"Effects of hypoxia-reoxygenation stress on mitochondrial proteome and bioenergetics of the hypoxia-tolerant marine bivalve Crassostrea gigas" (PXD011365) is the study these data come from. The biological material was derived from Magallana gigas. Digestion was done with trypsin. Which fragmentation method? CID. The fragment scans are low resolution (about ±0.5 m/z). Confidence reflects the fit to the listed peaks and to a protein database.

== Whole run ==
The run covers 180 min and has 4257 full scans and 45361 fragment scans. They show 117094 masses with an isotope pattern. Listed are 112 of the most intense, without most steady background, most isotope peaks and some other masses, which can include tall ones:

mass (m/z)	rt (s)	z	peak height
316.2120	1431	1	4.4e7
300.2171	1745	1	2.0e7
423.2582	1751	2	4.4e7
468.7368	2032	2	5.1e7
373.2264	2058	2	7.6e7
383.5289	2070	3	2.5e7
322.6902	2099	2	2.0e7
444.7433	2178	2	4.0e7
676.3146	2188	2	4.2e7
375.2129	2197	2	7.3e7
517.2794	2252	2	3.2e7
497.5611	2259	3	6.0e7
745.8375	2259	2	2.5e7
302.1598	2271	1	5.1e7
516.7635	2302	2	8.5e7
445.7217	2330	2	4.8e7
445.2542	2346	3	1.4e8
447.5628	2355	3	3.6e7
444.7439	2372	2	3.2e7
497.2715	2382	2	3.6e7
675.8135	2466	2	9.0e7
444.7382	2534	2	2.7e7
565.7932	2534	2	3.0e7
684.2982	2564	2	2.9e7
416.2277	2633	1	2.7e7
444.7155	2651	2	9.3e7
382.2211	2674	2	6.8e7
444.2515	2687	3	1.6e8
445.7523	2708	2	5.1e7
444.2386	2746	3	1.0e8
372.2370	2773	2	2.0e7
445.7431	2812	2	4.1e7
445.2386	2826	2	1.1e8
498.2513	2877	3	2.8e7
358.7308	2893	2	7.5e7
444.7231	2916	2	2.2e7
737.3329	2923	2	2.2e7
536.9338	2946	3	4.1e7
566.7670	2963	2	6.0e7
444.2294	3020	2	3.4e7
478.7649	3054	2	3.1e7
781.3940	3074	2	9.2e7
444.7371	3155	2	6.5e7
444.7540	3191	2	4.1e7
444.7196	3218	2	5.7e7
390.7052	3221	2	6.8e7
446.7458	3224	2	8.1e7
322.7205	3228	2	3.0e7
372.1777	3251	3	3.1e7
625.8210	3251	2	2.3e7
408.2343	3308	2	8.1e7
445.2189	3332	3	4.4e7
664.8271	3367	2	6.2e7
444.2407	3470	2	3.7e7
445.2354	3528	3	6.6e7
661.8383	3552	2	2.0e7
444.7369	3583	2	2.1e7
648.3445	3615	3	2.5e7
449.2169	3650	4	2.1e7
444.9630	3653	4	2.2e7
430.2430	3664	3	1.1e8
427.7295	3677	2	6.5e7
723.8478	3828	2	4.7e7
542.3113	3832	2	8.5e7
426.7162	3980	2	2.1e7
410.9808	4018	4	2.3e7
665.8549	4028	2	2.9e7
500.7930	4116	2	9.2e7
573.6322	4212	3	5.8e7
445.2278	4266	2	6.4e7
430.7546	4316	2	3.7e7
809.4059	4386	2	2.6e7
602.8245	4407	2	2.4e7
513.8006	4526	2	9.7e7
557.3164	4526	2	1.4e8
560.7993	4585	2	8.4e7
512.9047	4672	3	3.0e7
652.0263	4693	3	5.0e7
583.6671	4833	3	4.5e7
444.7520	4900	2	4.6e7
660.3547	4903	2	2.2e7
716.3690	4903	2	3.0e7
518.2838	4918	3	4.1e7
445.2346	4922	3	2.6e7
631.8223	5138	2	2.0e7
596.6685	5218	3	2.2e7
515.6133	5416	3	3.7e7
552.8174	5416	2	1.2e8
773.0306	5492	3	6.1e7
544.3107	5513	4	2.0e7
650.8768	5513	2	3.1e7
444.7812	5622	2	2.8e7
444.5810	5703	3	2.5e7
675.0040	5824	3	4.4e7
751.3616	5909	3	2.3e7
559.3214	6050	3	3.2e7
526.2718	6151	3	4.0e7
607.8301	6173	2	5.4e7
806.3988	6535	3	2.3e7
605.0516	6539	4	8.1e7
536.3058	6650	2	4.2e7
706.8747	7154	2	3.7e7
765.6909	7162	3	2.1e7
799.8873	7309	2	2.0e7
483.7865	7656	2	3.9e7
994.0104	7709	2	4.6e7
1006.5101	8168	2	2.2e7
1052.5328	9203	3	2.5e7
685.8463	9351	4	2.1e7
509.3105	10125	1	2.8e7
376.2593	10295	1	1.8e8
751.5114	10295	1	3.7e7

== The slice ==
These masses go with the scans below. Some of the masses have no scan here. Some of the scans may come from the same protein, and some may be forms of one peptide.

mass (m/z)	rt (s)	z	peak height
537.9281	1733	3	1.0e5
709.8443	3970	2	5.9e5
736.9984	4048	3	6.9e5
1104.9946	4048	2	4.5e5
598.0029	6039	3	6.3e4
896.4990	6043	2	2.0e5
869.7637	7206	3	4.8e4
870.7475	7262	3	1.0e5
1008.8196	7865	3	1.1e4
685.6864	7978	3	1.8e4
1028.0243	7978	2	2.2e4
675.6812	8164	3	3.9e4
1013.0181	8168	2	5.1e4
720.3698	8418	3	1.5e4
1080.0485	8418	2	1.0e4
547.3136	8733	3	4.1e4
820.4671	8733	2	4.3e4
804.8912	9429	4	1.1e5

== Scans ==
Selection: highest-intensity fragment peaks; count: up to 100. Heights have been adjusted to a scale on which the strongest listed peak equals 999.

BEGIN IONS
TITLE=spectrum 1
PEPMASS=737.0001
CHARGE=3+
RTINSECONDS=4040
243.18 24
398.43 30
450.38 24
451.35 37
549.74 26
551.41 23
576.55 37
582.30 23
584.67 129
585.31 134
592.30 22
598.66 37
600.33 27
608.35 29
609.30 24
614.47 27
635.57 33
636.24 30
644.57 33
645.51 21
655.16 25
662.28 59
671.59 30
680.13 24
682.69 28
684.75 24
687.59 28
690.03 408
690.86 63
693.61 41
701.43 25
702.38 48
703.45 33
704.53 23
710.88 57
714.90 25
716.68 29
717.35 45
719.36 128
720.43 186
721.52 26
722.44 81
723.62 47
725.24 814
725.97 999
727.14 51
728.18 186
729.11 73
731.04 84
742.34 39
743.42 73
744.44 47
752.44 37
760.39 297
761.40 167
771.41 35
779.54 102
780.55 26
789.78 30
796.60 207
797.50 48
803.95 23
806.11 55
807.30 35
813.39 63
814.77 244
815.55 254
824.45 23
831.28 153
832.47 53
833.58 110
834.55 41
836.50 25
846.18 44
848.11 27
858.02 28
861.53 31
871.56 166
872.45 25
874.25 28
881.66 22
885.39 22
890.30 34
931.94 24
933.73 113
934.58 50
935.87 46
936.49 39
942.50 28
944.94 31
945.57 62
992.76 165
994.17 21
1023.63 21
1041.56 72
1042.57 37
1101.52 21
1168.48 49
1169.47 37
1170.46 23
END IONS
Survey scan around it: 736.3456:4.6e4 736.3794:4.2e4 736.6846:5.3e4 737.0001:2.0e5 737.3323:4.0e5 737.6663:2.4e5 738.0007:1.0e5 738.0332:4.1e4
Peak assignments: y13++ (725.24); y12++ (690.03); b8+ (760.39); y15++ (796.60); b8+ M+1 (761.40); b9+ (831.28); y10++ (584.67); precursor-H2O+++ (731.04); y6+ (722.44); b11+ (1041.56); b9+ M+1 (832.47); y10+ (1168.48); y6+ M+1 (723.62); y10+ M+1 (1169.47); b11+ M+1 (1042.57); y5+ (608.35); y8+ (942.50); y7+ (885.39)
Sequence: NTESSVAAAPLPEGYNDGC(cam)TR [probable]
Source protein: Uncharacterized protein (A0A8W8M9W7, Magallana gigas)

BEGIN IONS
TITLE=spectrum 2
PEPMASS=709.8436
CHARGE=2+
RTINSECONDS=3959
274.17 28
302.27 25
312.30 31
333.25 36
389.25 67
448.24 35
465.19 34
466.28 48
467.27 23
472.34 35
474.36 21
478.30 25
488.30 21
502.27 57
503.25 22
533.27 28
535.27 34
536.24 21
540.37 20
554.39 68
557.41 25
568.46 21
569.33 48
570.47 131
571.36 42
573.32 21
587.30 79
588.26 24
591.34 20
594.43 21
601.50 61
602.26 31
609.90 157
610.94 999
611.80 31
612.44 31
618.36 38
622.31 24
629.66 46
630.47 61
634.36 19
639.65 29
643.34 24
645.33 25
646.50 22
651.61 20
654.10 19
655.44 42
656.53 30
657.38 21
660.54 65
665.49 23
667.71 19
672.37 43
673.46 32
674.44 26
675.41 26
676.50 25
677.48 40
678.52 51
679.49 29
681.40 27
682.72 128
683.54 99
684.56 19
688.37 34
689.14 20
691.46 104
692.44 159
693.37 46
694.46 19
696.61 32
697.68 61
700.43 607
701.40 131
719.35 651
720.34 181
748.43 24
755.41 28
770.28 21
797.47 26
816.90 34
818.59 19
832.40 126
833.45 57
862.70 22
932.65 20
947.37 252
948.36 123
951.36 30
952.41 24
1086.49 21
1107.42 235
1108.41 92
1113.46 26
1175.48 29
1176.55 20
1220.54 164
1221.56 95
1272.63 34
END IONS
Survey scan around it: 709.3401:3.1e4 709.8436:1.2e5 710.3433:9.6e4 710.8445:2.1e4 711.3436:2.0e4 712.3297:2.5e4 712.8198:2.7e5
Peak assignments: y11++ (610.94); y7+ (719.35); b6+ (700.43); y9+ (947.37); y10+ (1107.42); y7+ M+1 (720.34); y11+ (1220.54); b6+ M+1 (701.40); y8+ (832.40); y9+ M+1 (948.36); y11+ M+1 (1221.56); y10+ M+1 (1108.41); b5+ (587.30); y8+ M+1 (833.45); b5-H2O+ (569.33); a6+ (672.37); y3+ (333.25); b4+ (472.34); y4+ (448.24); b12+ (1272.63); y5+ (535.27); b3+ (312.30); b7+ (797.47); b5+ M+1 (588.26); y6+ (622.31); b10+ (1086.49)
Sequence: VVLC(cam)DLPSSDGEK [confident]
Source protein: 3-hydroxyacyl-CoA dehydrogenase type-2 (CGI_10013459, K1QDS1, Magallana gigas)

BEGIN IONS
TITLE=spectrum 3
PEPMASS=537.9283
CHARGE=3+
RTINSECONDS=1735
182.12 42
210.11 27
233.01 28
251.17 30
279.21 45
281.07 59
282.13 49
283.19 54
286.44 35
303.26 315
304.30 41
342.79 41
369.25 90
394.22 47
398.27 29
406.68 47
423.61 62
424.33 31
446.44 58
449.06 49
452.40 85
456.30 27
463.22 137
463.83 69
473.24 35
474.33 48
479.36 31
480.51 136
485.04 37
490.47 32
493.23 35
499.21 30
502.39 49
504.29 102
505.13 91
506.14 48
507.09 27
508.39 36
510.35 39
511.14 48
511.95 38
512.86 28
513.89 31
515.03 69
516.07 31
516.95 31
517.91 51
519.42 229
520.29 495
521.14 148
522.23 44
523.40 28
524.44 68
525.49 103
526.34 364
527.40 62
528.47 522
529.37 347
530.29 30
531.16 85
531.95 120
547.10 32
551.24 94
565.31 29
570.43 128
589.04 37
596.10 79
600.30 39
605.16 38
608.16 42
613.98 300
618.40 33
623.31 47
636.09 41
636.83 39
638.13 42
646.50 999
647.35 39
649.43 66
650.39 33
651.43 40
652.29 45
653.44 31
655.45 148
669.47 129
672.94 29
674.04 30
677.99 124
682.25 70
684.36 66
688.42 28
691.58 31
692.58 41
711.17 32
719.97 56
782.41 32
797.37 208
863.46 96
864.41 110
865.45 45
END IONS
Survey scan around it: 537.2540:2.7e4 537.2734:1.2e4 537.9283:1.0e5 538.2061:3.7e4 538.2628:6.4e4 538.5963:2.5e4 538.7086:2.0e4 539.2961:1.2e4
Peak assignments: b11-H2O++ (646.50); y2+ (303.26); y10++ (613.98); b11++ (655.45); y7++ (463.22); y9++ (570.43); y11++ (677.99); precursor-H2O+++ (531.95); b3-NH3+ (369.25); y11+++ (452.40); y5+ (684.36); b4+ (473.24)
Sequence: QEQSTLIQHEDQR [confident]
Source protein: Intraflagellar transport protein 81 homolog (CGI_10008020, K1P7L7, Magallana gigas)

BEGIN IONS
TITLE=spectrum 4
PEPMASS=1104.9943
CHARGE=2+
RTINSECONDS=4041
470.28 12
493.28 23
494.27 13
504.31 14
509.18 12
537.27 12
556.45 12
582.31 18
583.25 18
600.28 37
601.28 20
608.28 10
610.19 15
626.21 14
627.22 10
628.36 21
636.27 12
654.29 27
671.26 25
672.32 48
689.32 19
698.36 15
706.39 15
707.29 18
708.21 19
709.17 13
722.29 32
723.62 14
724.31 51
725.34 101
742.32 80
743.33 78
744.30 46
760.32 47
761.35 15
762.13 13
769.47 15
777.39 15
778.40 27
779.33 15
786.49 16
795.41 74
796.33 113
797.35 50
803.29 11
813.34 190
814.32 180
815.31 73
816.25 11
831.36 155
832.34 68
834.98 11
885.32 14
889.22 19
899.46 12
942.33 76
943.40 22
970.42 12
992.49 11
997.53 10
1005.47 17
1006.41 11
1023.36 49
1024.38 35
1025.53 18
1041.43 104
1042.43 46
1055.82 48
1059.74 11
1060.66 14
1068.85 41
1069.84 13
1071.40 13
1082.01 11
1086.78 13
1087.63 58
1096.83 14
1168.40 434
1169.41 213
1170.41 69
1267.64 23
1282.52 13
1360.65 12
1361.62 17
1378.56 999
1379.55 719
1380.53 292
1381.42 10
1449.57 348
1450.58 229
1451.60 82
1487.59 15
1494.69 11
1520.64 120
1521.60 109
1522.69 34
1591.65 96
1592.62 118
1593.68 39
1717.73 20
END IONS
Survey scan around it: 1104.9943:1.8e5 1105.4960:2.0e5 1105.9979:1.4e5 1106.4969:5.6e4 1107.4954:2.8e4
The same neutral mass as scan 1, at another charge and at about the same time. Recurring here: scan 1's b8+, b9+, b11+, y6+, y8+, y10+, y13++ and y15++.
Peak assignments: y12+ (1378.56); y12+ M+1 (1379.55); y10+ (1168.40); y13+ (1449.57); y13+ M+1 (1450.58); y10+ M+1 (1169.41); b9-H2O+ (813.34); b9+ (831.36); y14+ (1520.64); y15+ M+1 (1592.62); y15++ (796.33); y14+ M+1 (1521.60); b11+ (1041.43); y13++ (725.34); y15+ (1591.65); b8-H2O+ (742.32); y8+ (942.33); b9+ M+1 (832.34); b11-H2O+ (1023.36); b7-NH3+ (672.32); b8+ (760.32); b11+ M+1 (1042.43); b6-H2O+ (600.28); y6+ (722.29); b7-H2O+ (671.26); y4+ (493.28); b13+ (1267.64); y8+ M+1 (943.40); b8+ M+1 (761.35)
Sequence: NTESSVAAAPLPEGYNDGC(cam)TR [confident]
Source protein: Uncharacterized protein (A0A8W8M9W7, Magallana gigas)

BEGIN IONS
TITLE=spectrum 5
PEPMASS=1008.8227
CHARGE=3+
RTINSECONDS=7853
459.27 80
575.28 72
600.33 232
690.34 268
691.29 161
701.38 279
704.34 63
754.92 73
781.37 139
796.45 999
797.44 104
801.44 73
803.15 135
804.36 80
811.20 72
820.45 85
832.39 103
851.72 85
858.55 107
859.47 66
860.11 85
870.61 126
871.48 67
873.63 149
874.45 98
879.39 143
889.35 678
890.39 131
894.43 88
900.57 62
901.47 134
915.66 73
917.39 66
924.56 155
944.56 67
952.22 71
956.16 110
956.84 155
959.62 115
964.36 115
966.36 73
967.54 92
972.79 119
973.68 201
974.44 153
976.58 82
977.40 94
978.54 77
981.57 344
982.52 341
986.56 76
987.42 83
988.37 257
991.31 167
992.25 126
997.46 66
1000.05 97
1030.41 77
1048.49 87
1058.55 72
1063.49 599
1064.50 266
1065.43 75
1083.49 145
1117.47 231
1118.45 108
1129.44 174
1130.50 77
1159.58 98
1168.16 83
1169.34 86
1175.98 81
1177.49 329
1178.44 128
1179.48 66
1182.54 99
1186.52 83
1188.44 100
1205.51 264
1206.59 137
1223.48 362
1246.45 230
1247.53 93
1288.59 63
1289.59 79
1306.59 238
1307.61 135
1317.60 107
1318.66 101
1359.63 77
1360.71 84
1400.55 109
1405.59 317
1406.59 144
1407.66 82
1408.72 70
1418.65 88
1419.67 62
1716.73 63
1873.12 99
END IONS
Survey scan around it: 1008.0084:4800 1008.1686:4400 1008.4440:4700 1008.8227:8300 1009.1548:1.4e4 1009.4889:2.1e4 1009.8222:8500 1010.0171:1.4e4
Peak assignments: y9+ (1063.49); b17++ (981.57); y10+ (1177.49); b12+ or y12+ (1405.59); y6+ (690.34); y9+ M+1 (1064.50); y11+ (1306.59); b10+ (1117.47); b16++ (924.56); y11+ M+1 (1307.61); y10+ M+1 (1178.44); b10+ M+1 (1118.45); y24-H2O++ (1418.65); b15++ (860.11); b20++ (1168.16); y11-NH3+ (1289.59); b18++ (1030.41); b9+ (986.56); y8+ (966.36); y5+ (575.28); y24+++ (952.22); y11-H2O+ (1288.59)
Sequence: LGKPDEFAQMC(cam)QTIVENPYLN(deam)GETIR [confident]
Source protein: 3-hydroxyacyl-CoA dehydrogenase type-2 (CGI_10013459, K1QDS1, Magallana gigas)

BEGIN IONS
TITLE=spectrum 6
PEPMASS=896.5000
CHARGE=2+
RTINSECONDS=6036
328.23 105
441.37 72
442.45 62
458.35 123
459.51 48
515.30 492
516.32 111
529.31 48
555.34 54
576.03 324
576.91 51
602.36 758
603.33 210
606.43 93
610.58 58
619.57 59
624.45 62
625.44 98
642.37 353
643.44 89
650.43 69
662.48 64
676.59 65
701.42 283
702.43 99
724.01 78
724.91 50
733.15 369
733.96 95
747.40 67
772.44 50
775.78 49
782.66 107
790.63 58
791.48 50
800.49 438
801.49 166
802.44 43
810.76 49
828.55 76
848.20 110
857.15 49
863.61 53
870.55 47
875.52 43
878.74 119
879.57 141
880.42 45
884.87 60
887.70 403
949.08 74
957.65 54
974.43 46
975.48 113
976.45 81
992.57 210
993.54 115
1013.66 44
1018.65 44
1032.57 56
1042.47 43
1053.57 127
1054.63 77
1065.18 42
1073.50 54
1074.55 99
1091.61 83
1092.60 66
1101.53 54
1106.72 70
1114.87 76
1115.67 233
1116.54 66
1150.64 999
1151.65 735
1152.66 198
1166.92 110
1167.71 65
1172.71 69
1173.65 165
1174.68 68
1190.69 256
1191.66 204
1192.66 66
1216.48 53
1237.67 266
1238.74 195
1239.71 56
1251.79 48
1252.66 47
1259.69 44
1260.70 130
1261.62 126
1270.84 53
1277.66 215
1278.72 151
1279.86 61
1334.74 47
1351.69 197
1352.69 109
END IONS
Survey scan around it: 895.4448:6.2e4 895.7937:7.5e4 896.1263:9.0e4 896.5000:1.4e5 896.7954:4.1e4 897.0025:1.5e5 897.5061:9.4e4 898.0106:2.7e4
Peak assignments: y12+ (1150.64); y6+ (602.36); y12+ M+1 (1151.65); y5+ (515.30); y8+ (800.49); precursor-H2O++ (887.70); y15++ (733.15); b6+ (642.37); y12++ (576.03); y7+ (701.42); y13+ (1237.67); b12+ (1190.69); b13+ (1277.66); b10+ (992.57); y6+ M+1 (603.33); b12+ M+1 (1191.66); y14+ (1351.69); y13+ M+1 (1238.74); y8+ M+1 (801.49); b12-NH3+ (1173.65); b13+ M+1 (1278.72); b13-NH3+ (1260.70); y11+ (1053.57); b13-NH3+ M+1 (1261.62); b10+ M+1 (993.54); b10-NH3+ (975.48); y5+ M+1 (516.32); y14+ M+1 (1352.69); y16++ (782.66); b3+ (328.23); y7+ M+1 (702.43); b11-NH3+ (1074.55); b6-NH3+ (625.44); b6+ M+1 (643.44); b11+ (1091.61); b10-NH3+ M+1 (976.45); y11+ M+1 (1054.63); b4+ (441.37); b12-H2O+ (1172.71); b12-NH3+ M+1 (1174.68); b11+ M+1 (1092.60); b6-H2O+ (624.45); b5+ (555.34); y14-NH3+ (1334.74); b13-H2O+ (1259.69); b9-H2O+ (875.52)
Sequence: DLVINSPPGVVVSPGSVR [confident]
Source protein: DnaJ-like protein subfamily A member 2 (A0A8W8KJ98, Magallana gigas)

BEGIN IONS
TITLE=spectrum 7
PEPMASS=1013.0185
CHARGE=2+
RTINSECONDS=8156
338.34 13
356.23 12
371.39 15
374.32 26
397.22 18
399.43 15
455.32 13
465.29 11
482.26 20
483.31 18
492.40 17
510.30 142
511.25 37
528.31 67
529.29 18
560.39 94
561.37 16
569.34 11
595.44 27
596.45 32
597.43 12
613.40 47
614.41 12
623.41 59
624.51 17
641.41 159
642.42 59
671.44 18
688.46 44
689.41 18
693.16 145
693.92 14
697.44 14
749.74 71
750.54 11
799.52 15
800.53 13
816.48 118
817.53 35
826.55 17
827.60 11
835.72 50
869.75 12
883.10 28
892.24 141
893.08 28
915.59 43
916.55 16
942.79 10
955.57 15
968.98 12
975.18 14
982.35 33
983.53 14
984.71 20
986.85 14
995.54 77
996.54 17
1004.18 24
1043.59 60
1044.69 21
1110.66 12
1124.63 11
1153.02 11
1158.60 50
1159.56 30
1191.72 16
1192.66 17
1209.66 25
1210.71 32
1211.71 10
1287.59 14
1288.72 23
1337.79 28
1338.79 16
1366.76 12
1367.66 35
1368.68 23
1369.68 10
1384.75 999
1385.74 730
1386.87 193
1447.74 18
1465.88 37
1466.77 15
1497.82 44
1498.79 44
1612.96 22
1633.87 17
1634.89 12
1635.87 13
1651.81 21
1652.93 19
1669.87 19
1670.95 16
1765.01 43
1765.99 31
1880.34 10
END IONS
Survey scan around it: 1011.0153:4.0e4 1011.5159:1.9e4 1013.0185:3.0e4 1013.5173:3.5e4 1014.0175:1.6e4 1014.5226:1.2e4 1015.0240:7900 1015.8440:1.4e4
Peak assignments: y11+ (1384.75); y11+ M+1 (1385.74); b6+ (641.41); y11++ (693.16); b5-H2O+ (510.30); y15++ (892.24); y6+ (816.48); y4+ (560.39); y12++ (749.74); b5+ (528.31); y8+ (1043.59); b6-H2O+ (623.41); b6+ M+1 (642.42); y9+ (1158.60); y14++ (835.72); a6+ (613.40); y12+ M+1 (1498.79); y5+ (688.46); y12+ (1497.82); y7+ (915.59); b13+ (1465.88); y11-NH3+ (1367.66); y6+ M+1 (817.53); y9+ M+1 (1159.56); b12+ (1337.79); y3+ (374.32); b11+ (1209.66); precursor-H2O++ (1004.18); y11-NH3+ M+1 (1368.68); y13+ (1612.96); y8+ M+1 (1044.69); b14+ (1651.81); y5+ M+1 (689.41); b5+ M+1 (529.29); b6-H2O+ M+1 (624.51); b12+ M+1 (1338.79); y7+ M+1 (916.55); y4+ M+1 (561.37); b13+ M+1 (1466.77)
Sequence: ELLGDIPEDQVQQWINK [confident]
Source protein: Eukaryotic translation initiation factor 3 subunit K (CGI_10006122, K1PVQ8, Magallana gigas)

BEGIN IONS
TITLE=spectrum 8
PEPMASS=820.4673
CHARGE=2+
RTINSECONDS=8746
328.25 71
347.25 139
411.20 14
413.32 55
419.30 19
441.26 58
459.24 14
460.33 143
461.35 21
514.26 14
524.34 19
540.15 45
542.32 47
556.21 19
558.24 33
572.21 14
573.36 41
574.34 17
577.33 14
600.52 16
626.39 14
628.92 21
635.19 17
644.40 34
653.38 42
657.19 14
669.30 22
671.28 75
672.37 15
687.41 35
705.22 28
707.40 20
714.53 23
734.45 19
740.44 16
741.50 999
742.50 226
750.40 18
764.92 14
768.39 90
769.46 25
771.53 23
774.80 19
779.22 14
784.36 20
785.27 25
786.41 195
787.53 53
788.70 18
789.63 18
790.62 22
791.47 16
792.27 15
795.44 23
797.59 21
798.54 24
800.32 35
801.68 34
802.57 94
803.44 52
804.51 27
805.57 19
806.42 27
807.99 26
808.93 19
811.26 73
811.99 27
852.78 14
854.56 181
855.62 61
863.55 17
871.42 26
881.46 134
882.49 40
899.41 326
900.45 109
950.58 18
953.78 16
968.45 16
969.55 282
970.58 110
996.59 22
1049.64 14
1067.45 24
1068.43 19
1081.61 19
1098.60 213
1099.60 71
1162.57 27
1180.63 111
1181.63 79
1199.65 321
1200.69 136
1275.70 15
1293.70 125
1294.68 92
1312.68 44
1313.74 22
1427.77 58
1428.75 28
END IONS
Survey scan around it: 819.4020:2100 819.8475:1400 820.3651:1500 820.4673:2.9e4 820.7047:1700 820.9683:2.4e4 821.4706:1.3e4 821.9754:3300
Peak assignments: y7+ (741.50); b8+ (899.41); y11+ (1199.65); y9+ (969.55); y7+ M+1 (742.50); y10+ (1098.60); b7+ (786.41); y8+ (854.56); y4+ (460.33); y3+ (347.25); y11+ M+1 (1200.69); b8-H2O+ (881.46); b12+ (1293.70); b11+ (1180.63); y9+ M+1 (970.58); b8+ M+1 (900.45); b7-H2O+ (768.39); b6+ (671.28); y10+ M+1 (1099.60); b3+ (328.25); y8+ M+1 (855.62); y13+ (1427.77); b4+ (441.26); a4+ (413.32); b7+ M+1 (787.53); b5+ (542.32); y12+ (1312.68); b6-H2O+ (653.38); y5+ (573.36); b8-H2O+ M+1 (882.49); y6+ (644.40); y13+ M+1 (1428.75); b11-H2O+ (1162.57); a8+ (871.42); b7-H2O+ M+1 (769.46); b10+ (1067.45); y13++ (714.53); b9+ (996.59); y12+ M+1 (1313.74); y4+ M+1 (461.35); b10+ M+1 (1068.43); y5+ M+1 (574.34); b6+ M+1 (672.37)
Sequence: VIDITEDLPALITAR [confident]
Source protein: Ufm1-specific protease 2 (A0A8W8L371, Magallana gigas)

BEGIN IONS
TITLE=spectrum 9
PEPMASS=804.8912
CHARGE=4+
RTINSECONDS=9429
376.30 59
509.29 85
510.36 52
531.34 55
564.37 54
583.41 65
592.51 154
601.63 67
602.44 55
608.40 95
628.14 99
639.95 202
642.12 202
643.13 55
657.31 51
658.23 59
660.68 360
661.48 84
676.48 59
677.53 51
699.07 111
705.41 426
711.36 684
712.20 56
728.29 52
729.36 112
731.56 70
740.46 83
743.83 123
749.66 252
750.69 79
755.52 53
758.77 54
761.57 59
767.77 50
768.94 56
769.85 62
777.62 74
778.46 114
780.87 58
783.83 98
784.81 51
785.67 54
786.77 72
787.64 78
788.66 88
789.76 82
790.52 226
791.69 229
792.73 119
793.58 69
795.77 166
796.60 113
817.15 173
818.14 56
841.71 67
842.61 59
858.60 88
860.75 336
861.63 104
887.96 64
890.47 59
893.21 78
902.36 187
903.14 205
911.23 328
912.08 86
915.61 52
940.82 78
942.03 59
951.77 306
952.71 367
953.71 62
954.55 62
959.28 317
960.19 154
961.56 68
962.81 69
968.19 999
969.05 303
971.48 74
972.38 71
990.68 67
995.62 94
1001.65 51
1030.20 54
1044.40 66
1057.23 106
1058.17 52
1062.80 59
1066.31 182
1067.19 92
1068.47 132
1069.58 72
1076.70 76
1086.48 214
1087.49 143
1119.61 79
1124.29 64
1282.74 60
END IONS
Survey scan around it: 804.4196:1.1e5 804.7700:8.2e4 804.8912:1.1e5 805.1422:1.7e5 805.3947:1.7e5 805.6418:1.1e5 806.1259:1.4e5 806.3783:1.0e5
Peak assignments: y17++ (968.19); y19+++ (711.36); y15++ (860.75); y16++ (911.23); b17++ (951.77); y20+++ or b13++ (749.66); b7-H2O+ (790.52); b9+ (1086.48); b11++ (642.12); y19++ (1066.31); y14++ (817.15); b10++ (592.51); b9+ M+1 (1087.49); b9-H2O+ (1068.47); b12++ (699.07); y19-H2O++ (1057.23); b14-H2O++ (783.83); y13++ (788.66); b8+ (971.48); b9-H2O+ M+1 (1069.58); b11+ (1282.74); y5+ (531.34); y8+ (1001.65)
Sequence: ETQAHQIYDPVNTSGNFIAEWFHGVISR [confident]
Source protein: non-specific serine/threonine protein kinase (A0A8W8HXJ1, Magallana gigas)

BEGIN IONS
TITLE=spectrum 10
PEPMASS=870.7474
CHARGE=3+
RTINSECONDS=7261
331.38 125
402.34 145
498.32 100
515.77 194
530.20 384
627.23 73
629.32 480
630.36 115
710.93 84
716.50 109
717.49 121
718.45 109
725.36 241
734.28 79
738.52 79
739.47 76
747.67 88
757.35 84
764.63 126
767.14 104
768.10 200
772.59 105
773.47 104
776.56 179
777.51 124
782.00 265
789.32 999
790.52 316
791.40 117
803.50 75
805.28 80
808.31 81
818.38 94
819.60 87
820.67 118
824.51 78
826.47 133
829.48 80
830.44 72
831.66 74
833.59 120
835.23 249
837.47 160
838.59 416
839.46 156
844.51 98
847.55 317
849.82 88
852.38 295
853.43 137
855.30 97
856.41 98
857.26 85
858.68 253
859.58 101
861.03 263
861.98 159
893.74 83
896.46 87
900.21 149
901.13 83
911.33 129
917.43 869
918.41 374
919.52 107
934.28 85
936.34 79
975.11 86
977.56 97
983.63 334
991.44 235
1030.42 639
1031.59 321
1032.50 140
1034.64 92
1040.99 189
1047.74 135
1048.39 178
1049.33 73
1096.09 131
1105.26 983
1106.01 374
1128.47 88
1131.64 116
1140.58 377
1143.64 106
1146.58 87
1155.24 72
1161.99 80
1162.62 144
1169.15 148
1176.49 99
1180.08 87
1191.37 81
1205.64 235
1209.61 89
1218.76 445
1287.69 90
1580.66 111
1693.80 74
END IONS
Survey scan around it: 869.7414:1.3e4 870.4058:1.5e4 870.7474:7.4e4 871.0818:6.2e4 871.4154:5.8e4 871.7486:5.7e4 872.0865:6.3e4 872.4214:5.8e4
Peak assignments: no ion series assigned
Sequence: no reliable match

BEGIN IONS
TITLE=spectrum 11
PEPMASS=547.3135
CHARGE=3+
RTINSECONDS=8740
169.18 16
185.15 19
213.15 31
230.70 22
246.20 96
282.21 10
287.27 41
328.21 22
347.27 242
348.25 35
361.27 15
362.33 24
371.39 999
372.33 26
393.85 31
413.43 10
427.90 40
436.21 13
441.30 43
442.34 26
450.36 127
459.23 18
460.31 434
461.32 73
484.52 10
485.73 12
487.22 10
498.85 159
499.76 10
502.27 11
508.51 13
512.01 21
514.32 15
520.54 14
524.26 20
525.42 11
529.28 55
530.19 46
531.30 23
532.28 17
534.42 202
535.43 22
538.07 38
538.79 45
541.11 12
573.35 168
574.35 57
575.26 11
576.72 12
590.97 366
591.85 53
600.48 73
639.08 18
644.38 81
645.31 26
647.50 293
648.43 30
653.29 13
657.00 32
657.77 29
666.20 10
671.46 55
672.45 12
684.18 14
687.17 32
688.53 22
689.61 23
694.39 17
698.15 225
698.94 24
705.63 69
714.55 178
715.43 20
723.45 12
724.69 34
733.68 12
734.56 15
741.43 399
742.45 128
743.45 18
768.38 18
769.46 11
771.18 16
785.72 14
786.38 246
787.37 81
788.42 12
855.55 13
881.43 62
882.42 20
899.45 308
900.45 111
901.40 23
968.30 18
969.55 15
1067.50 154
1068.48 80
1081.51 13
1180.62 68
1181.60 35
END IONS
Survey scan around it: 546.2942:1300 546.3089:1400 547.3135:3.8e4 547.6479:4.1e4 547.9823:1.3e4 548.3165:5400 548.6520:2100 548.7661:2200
The same neutral mass as scan 8, in a different charge state and at about the same time. Recurring here: that scan's b10+, b11+, y3+, y4+, y5+, y6+, y7+ and y13++.
Peak assignments: y7++ (371.39); y4+ (460.31); y7+ (741.43); b11++ (590.97); b8+ (899.45); b12++ (647.50); b7+ (786.38); y3+ (347.27); b13++ (698.15); b10++ (534.42); y13++ (714.55); y5+ (573.35); b9++ (498.85); b10+ (1067.50); y7+ M+1 (742.45); b8++ (450.36); b8+ M+1 (900.45); y2+ (246.20); y6+ (644.38); b7+ M+1 (787.37); b10+ M+1 (1068.48); y4+ M+1 (461.32); y11++ (600.48); b11+ (1180.62); b8-H2O+ (881.43); y5+ M+1 (574.35); b6+ (671.46); b4+ (441.30); y5++ (287.27); y8++ (427.90); y12++ (657.00); b2+ (213.15); b7++ (393.85); y6+ M+1 (645.31); y4++ (230.70); b3+ (328.21); b8-H2O+ M+1 (882.42); b5-H2O+ (524.26); b6+ M+1 (672.45)
Sequence: VIDITEDLPALITAR [confident]
Source protein: Ufm1-specific protease 2 (A0A8W8L371, Magallana gigas)

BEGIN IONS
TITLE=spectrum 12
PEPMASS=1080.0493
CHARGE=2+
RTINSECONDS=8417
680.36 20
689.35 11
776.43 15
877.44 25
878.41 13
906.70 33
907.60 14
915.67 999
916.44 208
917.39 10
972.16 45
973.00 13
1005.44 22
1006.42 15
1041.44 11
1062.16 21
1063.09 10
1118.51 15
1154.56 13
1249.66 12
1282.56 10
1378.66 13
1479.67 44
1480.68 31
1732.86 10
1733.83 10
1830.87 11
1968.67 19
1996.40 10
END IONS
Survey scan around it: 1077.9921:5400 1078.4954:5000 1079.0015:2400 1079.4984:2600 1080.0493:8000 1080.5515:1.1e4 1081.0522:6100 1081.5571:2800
Peak assignments: y17++ (915.67); y18++ (972.16); y13+ (1479.67); y17-H2O++ (906.70); y13+ M+1 (1480.68); y8+ (877.44); y9+ (1005.44); b7+ (680.36); y7+ (776.43); y9+ M+1 (1006.42); y8+ M+1 (878.41); b11+ (1154.56); y6+ (689.35); b10+ (1041.44); b12+ (1282.56)
Sequence: DTLPPGVTEMLQTSSNELVK [confident]
Source protein: non-specific serine/threonine protein kinase (A0A8W8HXJ1, Magallana gigas)

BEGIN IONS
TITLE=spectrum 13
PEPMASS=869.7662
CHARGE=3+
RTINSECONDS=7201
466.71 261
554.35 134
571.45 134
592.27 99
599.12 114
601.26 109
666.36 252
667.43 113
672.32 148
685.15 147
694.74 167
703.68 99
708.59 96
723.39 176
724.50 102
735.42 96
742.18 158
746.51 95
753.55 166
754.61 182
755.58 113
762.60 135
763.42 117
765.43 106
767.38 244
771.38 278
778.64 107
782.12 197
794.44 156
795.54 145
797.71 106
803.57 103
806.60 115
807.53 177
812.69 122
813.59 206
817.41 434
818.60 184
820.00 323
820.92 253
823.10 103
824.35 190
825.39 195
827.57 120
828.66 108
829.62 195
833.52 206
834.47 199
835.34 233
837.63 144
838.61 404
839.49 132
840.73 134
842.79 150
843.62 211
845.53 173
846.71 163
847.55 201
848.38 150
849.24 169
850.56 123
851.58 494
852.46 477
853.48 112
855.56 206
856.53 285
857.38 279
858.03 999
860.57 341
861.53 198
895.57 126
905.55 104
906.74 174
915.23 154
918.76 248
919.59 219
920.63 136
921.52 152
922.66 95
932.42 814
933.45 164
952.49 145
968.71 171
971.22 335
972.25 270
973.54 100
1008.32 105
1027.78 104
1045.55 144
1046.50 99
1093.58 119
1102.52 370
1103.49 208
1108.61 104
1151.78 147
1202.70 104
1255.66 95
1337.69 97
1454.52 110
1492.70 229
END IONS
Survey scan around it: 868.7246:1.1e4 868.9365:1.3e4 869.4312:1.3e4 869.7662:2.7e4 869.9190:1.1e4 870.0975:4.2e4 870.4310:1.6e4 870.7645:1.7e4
Peak assignments: y8+ (932.42); b16++ (838.61); y10+ (1102.52); b7+ (771.38); y7+ (835.34); y10+ M+1 (1103.49); b15++ (782.12); y16++ (845.53); y18++ (968.71); b14++ (753.55); y8+ M+1 (933.45); b6+ (672.32); y9+ (1045.55); b21++ (1093.58); y5+ (592.27); y9+ M+1 (1046.50)
Sequence: VQDTEVVFNSSSLVGLPNEAVC(cam)SR [probable]
Source protein: Ufm1-specific protease 2 (A0A8W8L371, Magallana gigas)

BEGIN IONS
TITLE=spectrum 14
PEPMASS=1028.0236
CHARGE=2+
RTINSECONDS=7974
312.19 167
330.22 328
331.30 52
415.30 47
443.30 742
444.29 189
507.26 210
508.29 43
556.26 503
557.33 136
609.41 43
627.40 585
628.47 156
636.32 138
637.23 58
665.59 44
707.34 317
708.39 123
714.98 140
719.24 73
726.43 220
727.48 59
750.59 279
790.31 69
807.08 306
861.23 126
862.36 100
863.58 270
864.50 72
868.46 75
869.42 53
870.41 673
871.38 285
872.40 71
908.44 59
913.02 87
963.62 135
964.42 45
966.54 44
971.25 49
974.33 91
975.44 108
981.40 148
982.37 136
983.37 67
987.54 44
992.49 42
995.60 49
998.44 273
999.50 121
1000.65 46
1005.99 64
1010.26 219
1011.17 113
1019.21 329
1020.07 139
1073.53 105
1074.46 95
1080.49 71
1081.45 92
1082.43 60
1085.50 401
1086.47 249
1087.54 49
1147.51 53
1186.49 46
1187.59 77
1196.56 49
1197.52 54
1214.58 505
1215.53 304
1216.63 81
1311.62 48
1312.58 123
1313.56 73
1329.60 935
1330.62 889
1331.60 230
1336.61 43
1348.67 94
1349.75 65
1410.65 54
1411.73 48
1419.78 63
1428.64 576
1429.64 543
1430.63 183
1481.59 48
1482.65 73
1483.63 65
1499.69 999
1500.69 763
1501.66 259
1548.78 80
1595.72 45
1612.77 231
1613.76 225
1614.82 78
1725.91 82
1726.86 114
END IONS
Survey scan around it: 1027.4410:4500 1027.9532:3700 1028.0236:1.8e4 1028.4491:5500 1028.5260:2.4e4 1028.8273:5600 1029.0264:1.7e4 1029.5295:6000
Peak assignments: y13+ (1499.69); y11+ (1329.60); y11+ M+1 (1330.62); y13+ M+1 (1500.69); b4+ (443.30); y7+ (870.41); b6+ (627.40); y12+ (1428.64); y12+ M+1 (1429.64); y10+ (1214.58); b5+ (556.26); y9+ (1085.50); precursor-H2O++ (1019.21); b3+ (330.22); y6+ (707.34); y14++ (807.08); y10+ M+1 (1215.53); y7+ M+1 (871.38); y13++ (750.59); y8+ (998.44); y15++ (863.58); y9+ M+1 (1086.47); y14+ (1612.77); y14+ M+1 (1613.76); b7+ (726.43); y4+ (507.26); b4+ M+1 (444.29); b3-H2O+ (312.19); b6+ M+1 (628.47); y8-NH3+ (981.40); y12++ (714.98); y5+ (636.32); b5+ M+1 (557.33); y17++ (963.62); y11-NH3+ (1312.58); y8+ M+1 (999.50); b12+ (1348.67); y16++ (913.02); y15+ (1725.91); b14+ (1548.78); y13-NH3+ (1482.65); y11-NH3+ M+1 (1313.56); y13-NH3+ M+1 (1483.63); b12+ M+1 (1349.75); b13+ (1419.78); b7+ M+1 (727.48); y5+ M+1 (637.23); y12-H2O+ (1410.65); y10-NH3+ (1197.52); y10-H2O+ (1196.56); y11-H2O+ (1311.62); a4+ (415.30); y14-NH3+ (1595.72); b6-H2O+ (609.41); y4+ M+1 (508.29)
Sequence: (ac)-STVLIAVDESKYAENAFR [confident]
Source protein: UspA domain-containing protein (A0A8W8M4A3, Magallana gigas)

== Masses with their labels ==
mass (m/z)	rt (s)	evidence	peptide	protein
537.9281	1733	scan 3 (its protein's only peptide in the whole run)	QEQSTLIQHEDQR	Intraflagellar transport protein 81 homolog (K1P7L7) (rests on one peptide)
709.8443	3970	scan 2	VVLC(cam)DLPSSDGEK	3-hydroxyacyl-CoA dehydrogenase type-2 (K1QDS1)
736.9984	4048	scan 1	NTESSVAAAPLPEGYNDGC(cam)TR	Uncharacterized protein (A0A8W8M9W7)
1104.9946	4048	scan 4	NTESSVAAAPLPEGYNDGC(cam)TR	Uncharacterized protein (A0A8W8M9W7)
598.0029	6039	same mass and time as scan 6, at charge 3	DLVINSPPGVVVSPGSVR	DnaJ-like protein subfamily A member 2 (A0A8W8KJ98)
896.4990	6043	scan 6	DLVINSPPGVVVSPGSVR	DnaJ-like protein subfamily A member 2 (A0A8W8KJ98)
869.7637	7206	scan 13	VQDTEVVFNSSSLVGLPNEAVC(cam)SR	Ufm1-specific protease 2 (A0A8W8L371)
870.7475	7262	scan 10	unknown	-
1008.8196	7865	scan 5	LGKPDEFAQMC(cam)QTIVENPYLN(deam)GETIR	3-hydroxyacyl-CoA dehydrogenase type-2 (K1QDS1)
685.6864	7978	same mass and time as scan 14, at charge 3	(ac)-STVLIAVDESKYAENAFR	UspA domain-containing protein (A0A8W8M4A3)
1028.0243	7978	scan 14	(ac)-STVLIAVDESKYAENAFR	UspA domain-containing protein (A0A8W8M4A3)
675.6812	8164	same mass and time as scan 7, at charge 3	ELLGDIPEDQVQQWINK	Eukaryotic translation initiation factor 3 subunit K (K1PVQ8)
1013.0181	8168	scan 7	ELLGDIPEDQVQQWINK	Eukaryotic translation initiation factor 3 subunit K (K1PVQ8)
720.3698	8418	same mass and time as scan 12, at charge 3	DTLPPGVTEMLQTSSNELVK	non-specific serine/threonine protein kinase (A0A8W8HXJ1)
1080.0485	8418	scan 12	DTLPPGVTEMLQTSSNELVK	non-specific serine/threonine protein kinase (A0A8W8HXJ1)
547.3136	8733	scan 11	VIDITEDLPALITAR	Ufm1-specific protease 2 (A0A8W8L371)
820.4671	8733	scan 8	VIDITEDLPALITAR	Ufm1-specific protease 2 (A0A8W8L371)
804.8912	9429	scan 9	ETQAHQIYDPVNTSGNFIAEWFHGVISR	non-specific serine/threonine protein kinase (A0A8W8HXJ1)

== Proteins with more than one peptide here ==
- Scans 2 and 5: 2 peptides of 3-hydroxyacyl-CoA dehydrogenase type-2 (CGI_10013459, K1QDS1, Magallana gigas). These scans cover residues 36-48 and 225-250 of its 258 residues.
- Scans 8, 11 and 13: 2 peptides of Ufm1-specific protease 2 (A0A8W8L371, Magallana gigas). These scans cover residues 131-145 and 186-209 of its 596 residues.
- Scans 9 and 12: 2 peptides of non-specific serine/threonine protein kinase (A0A8W8HXJ1, Magallana gigas). These scans cover residues 513-532 and 860-887 of its 1080 residues.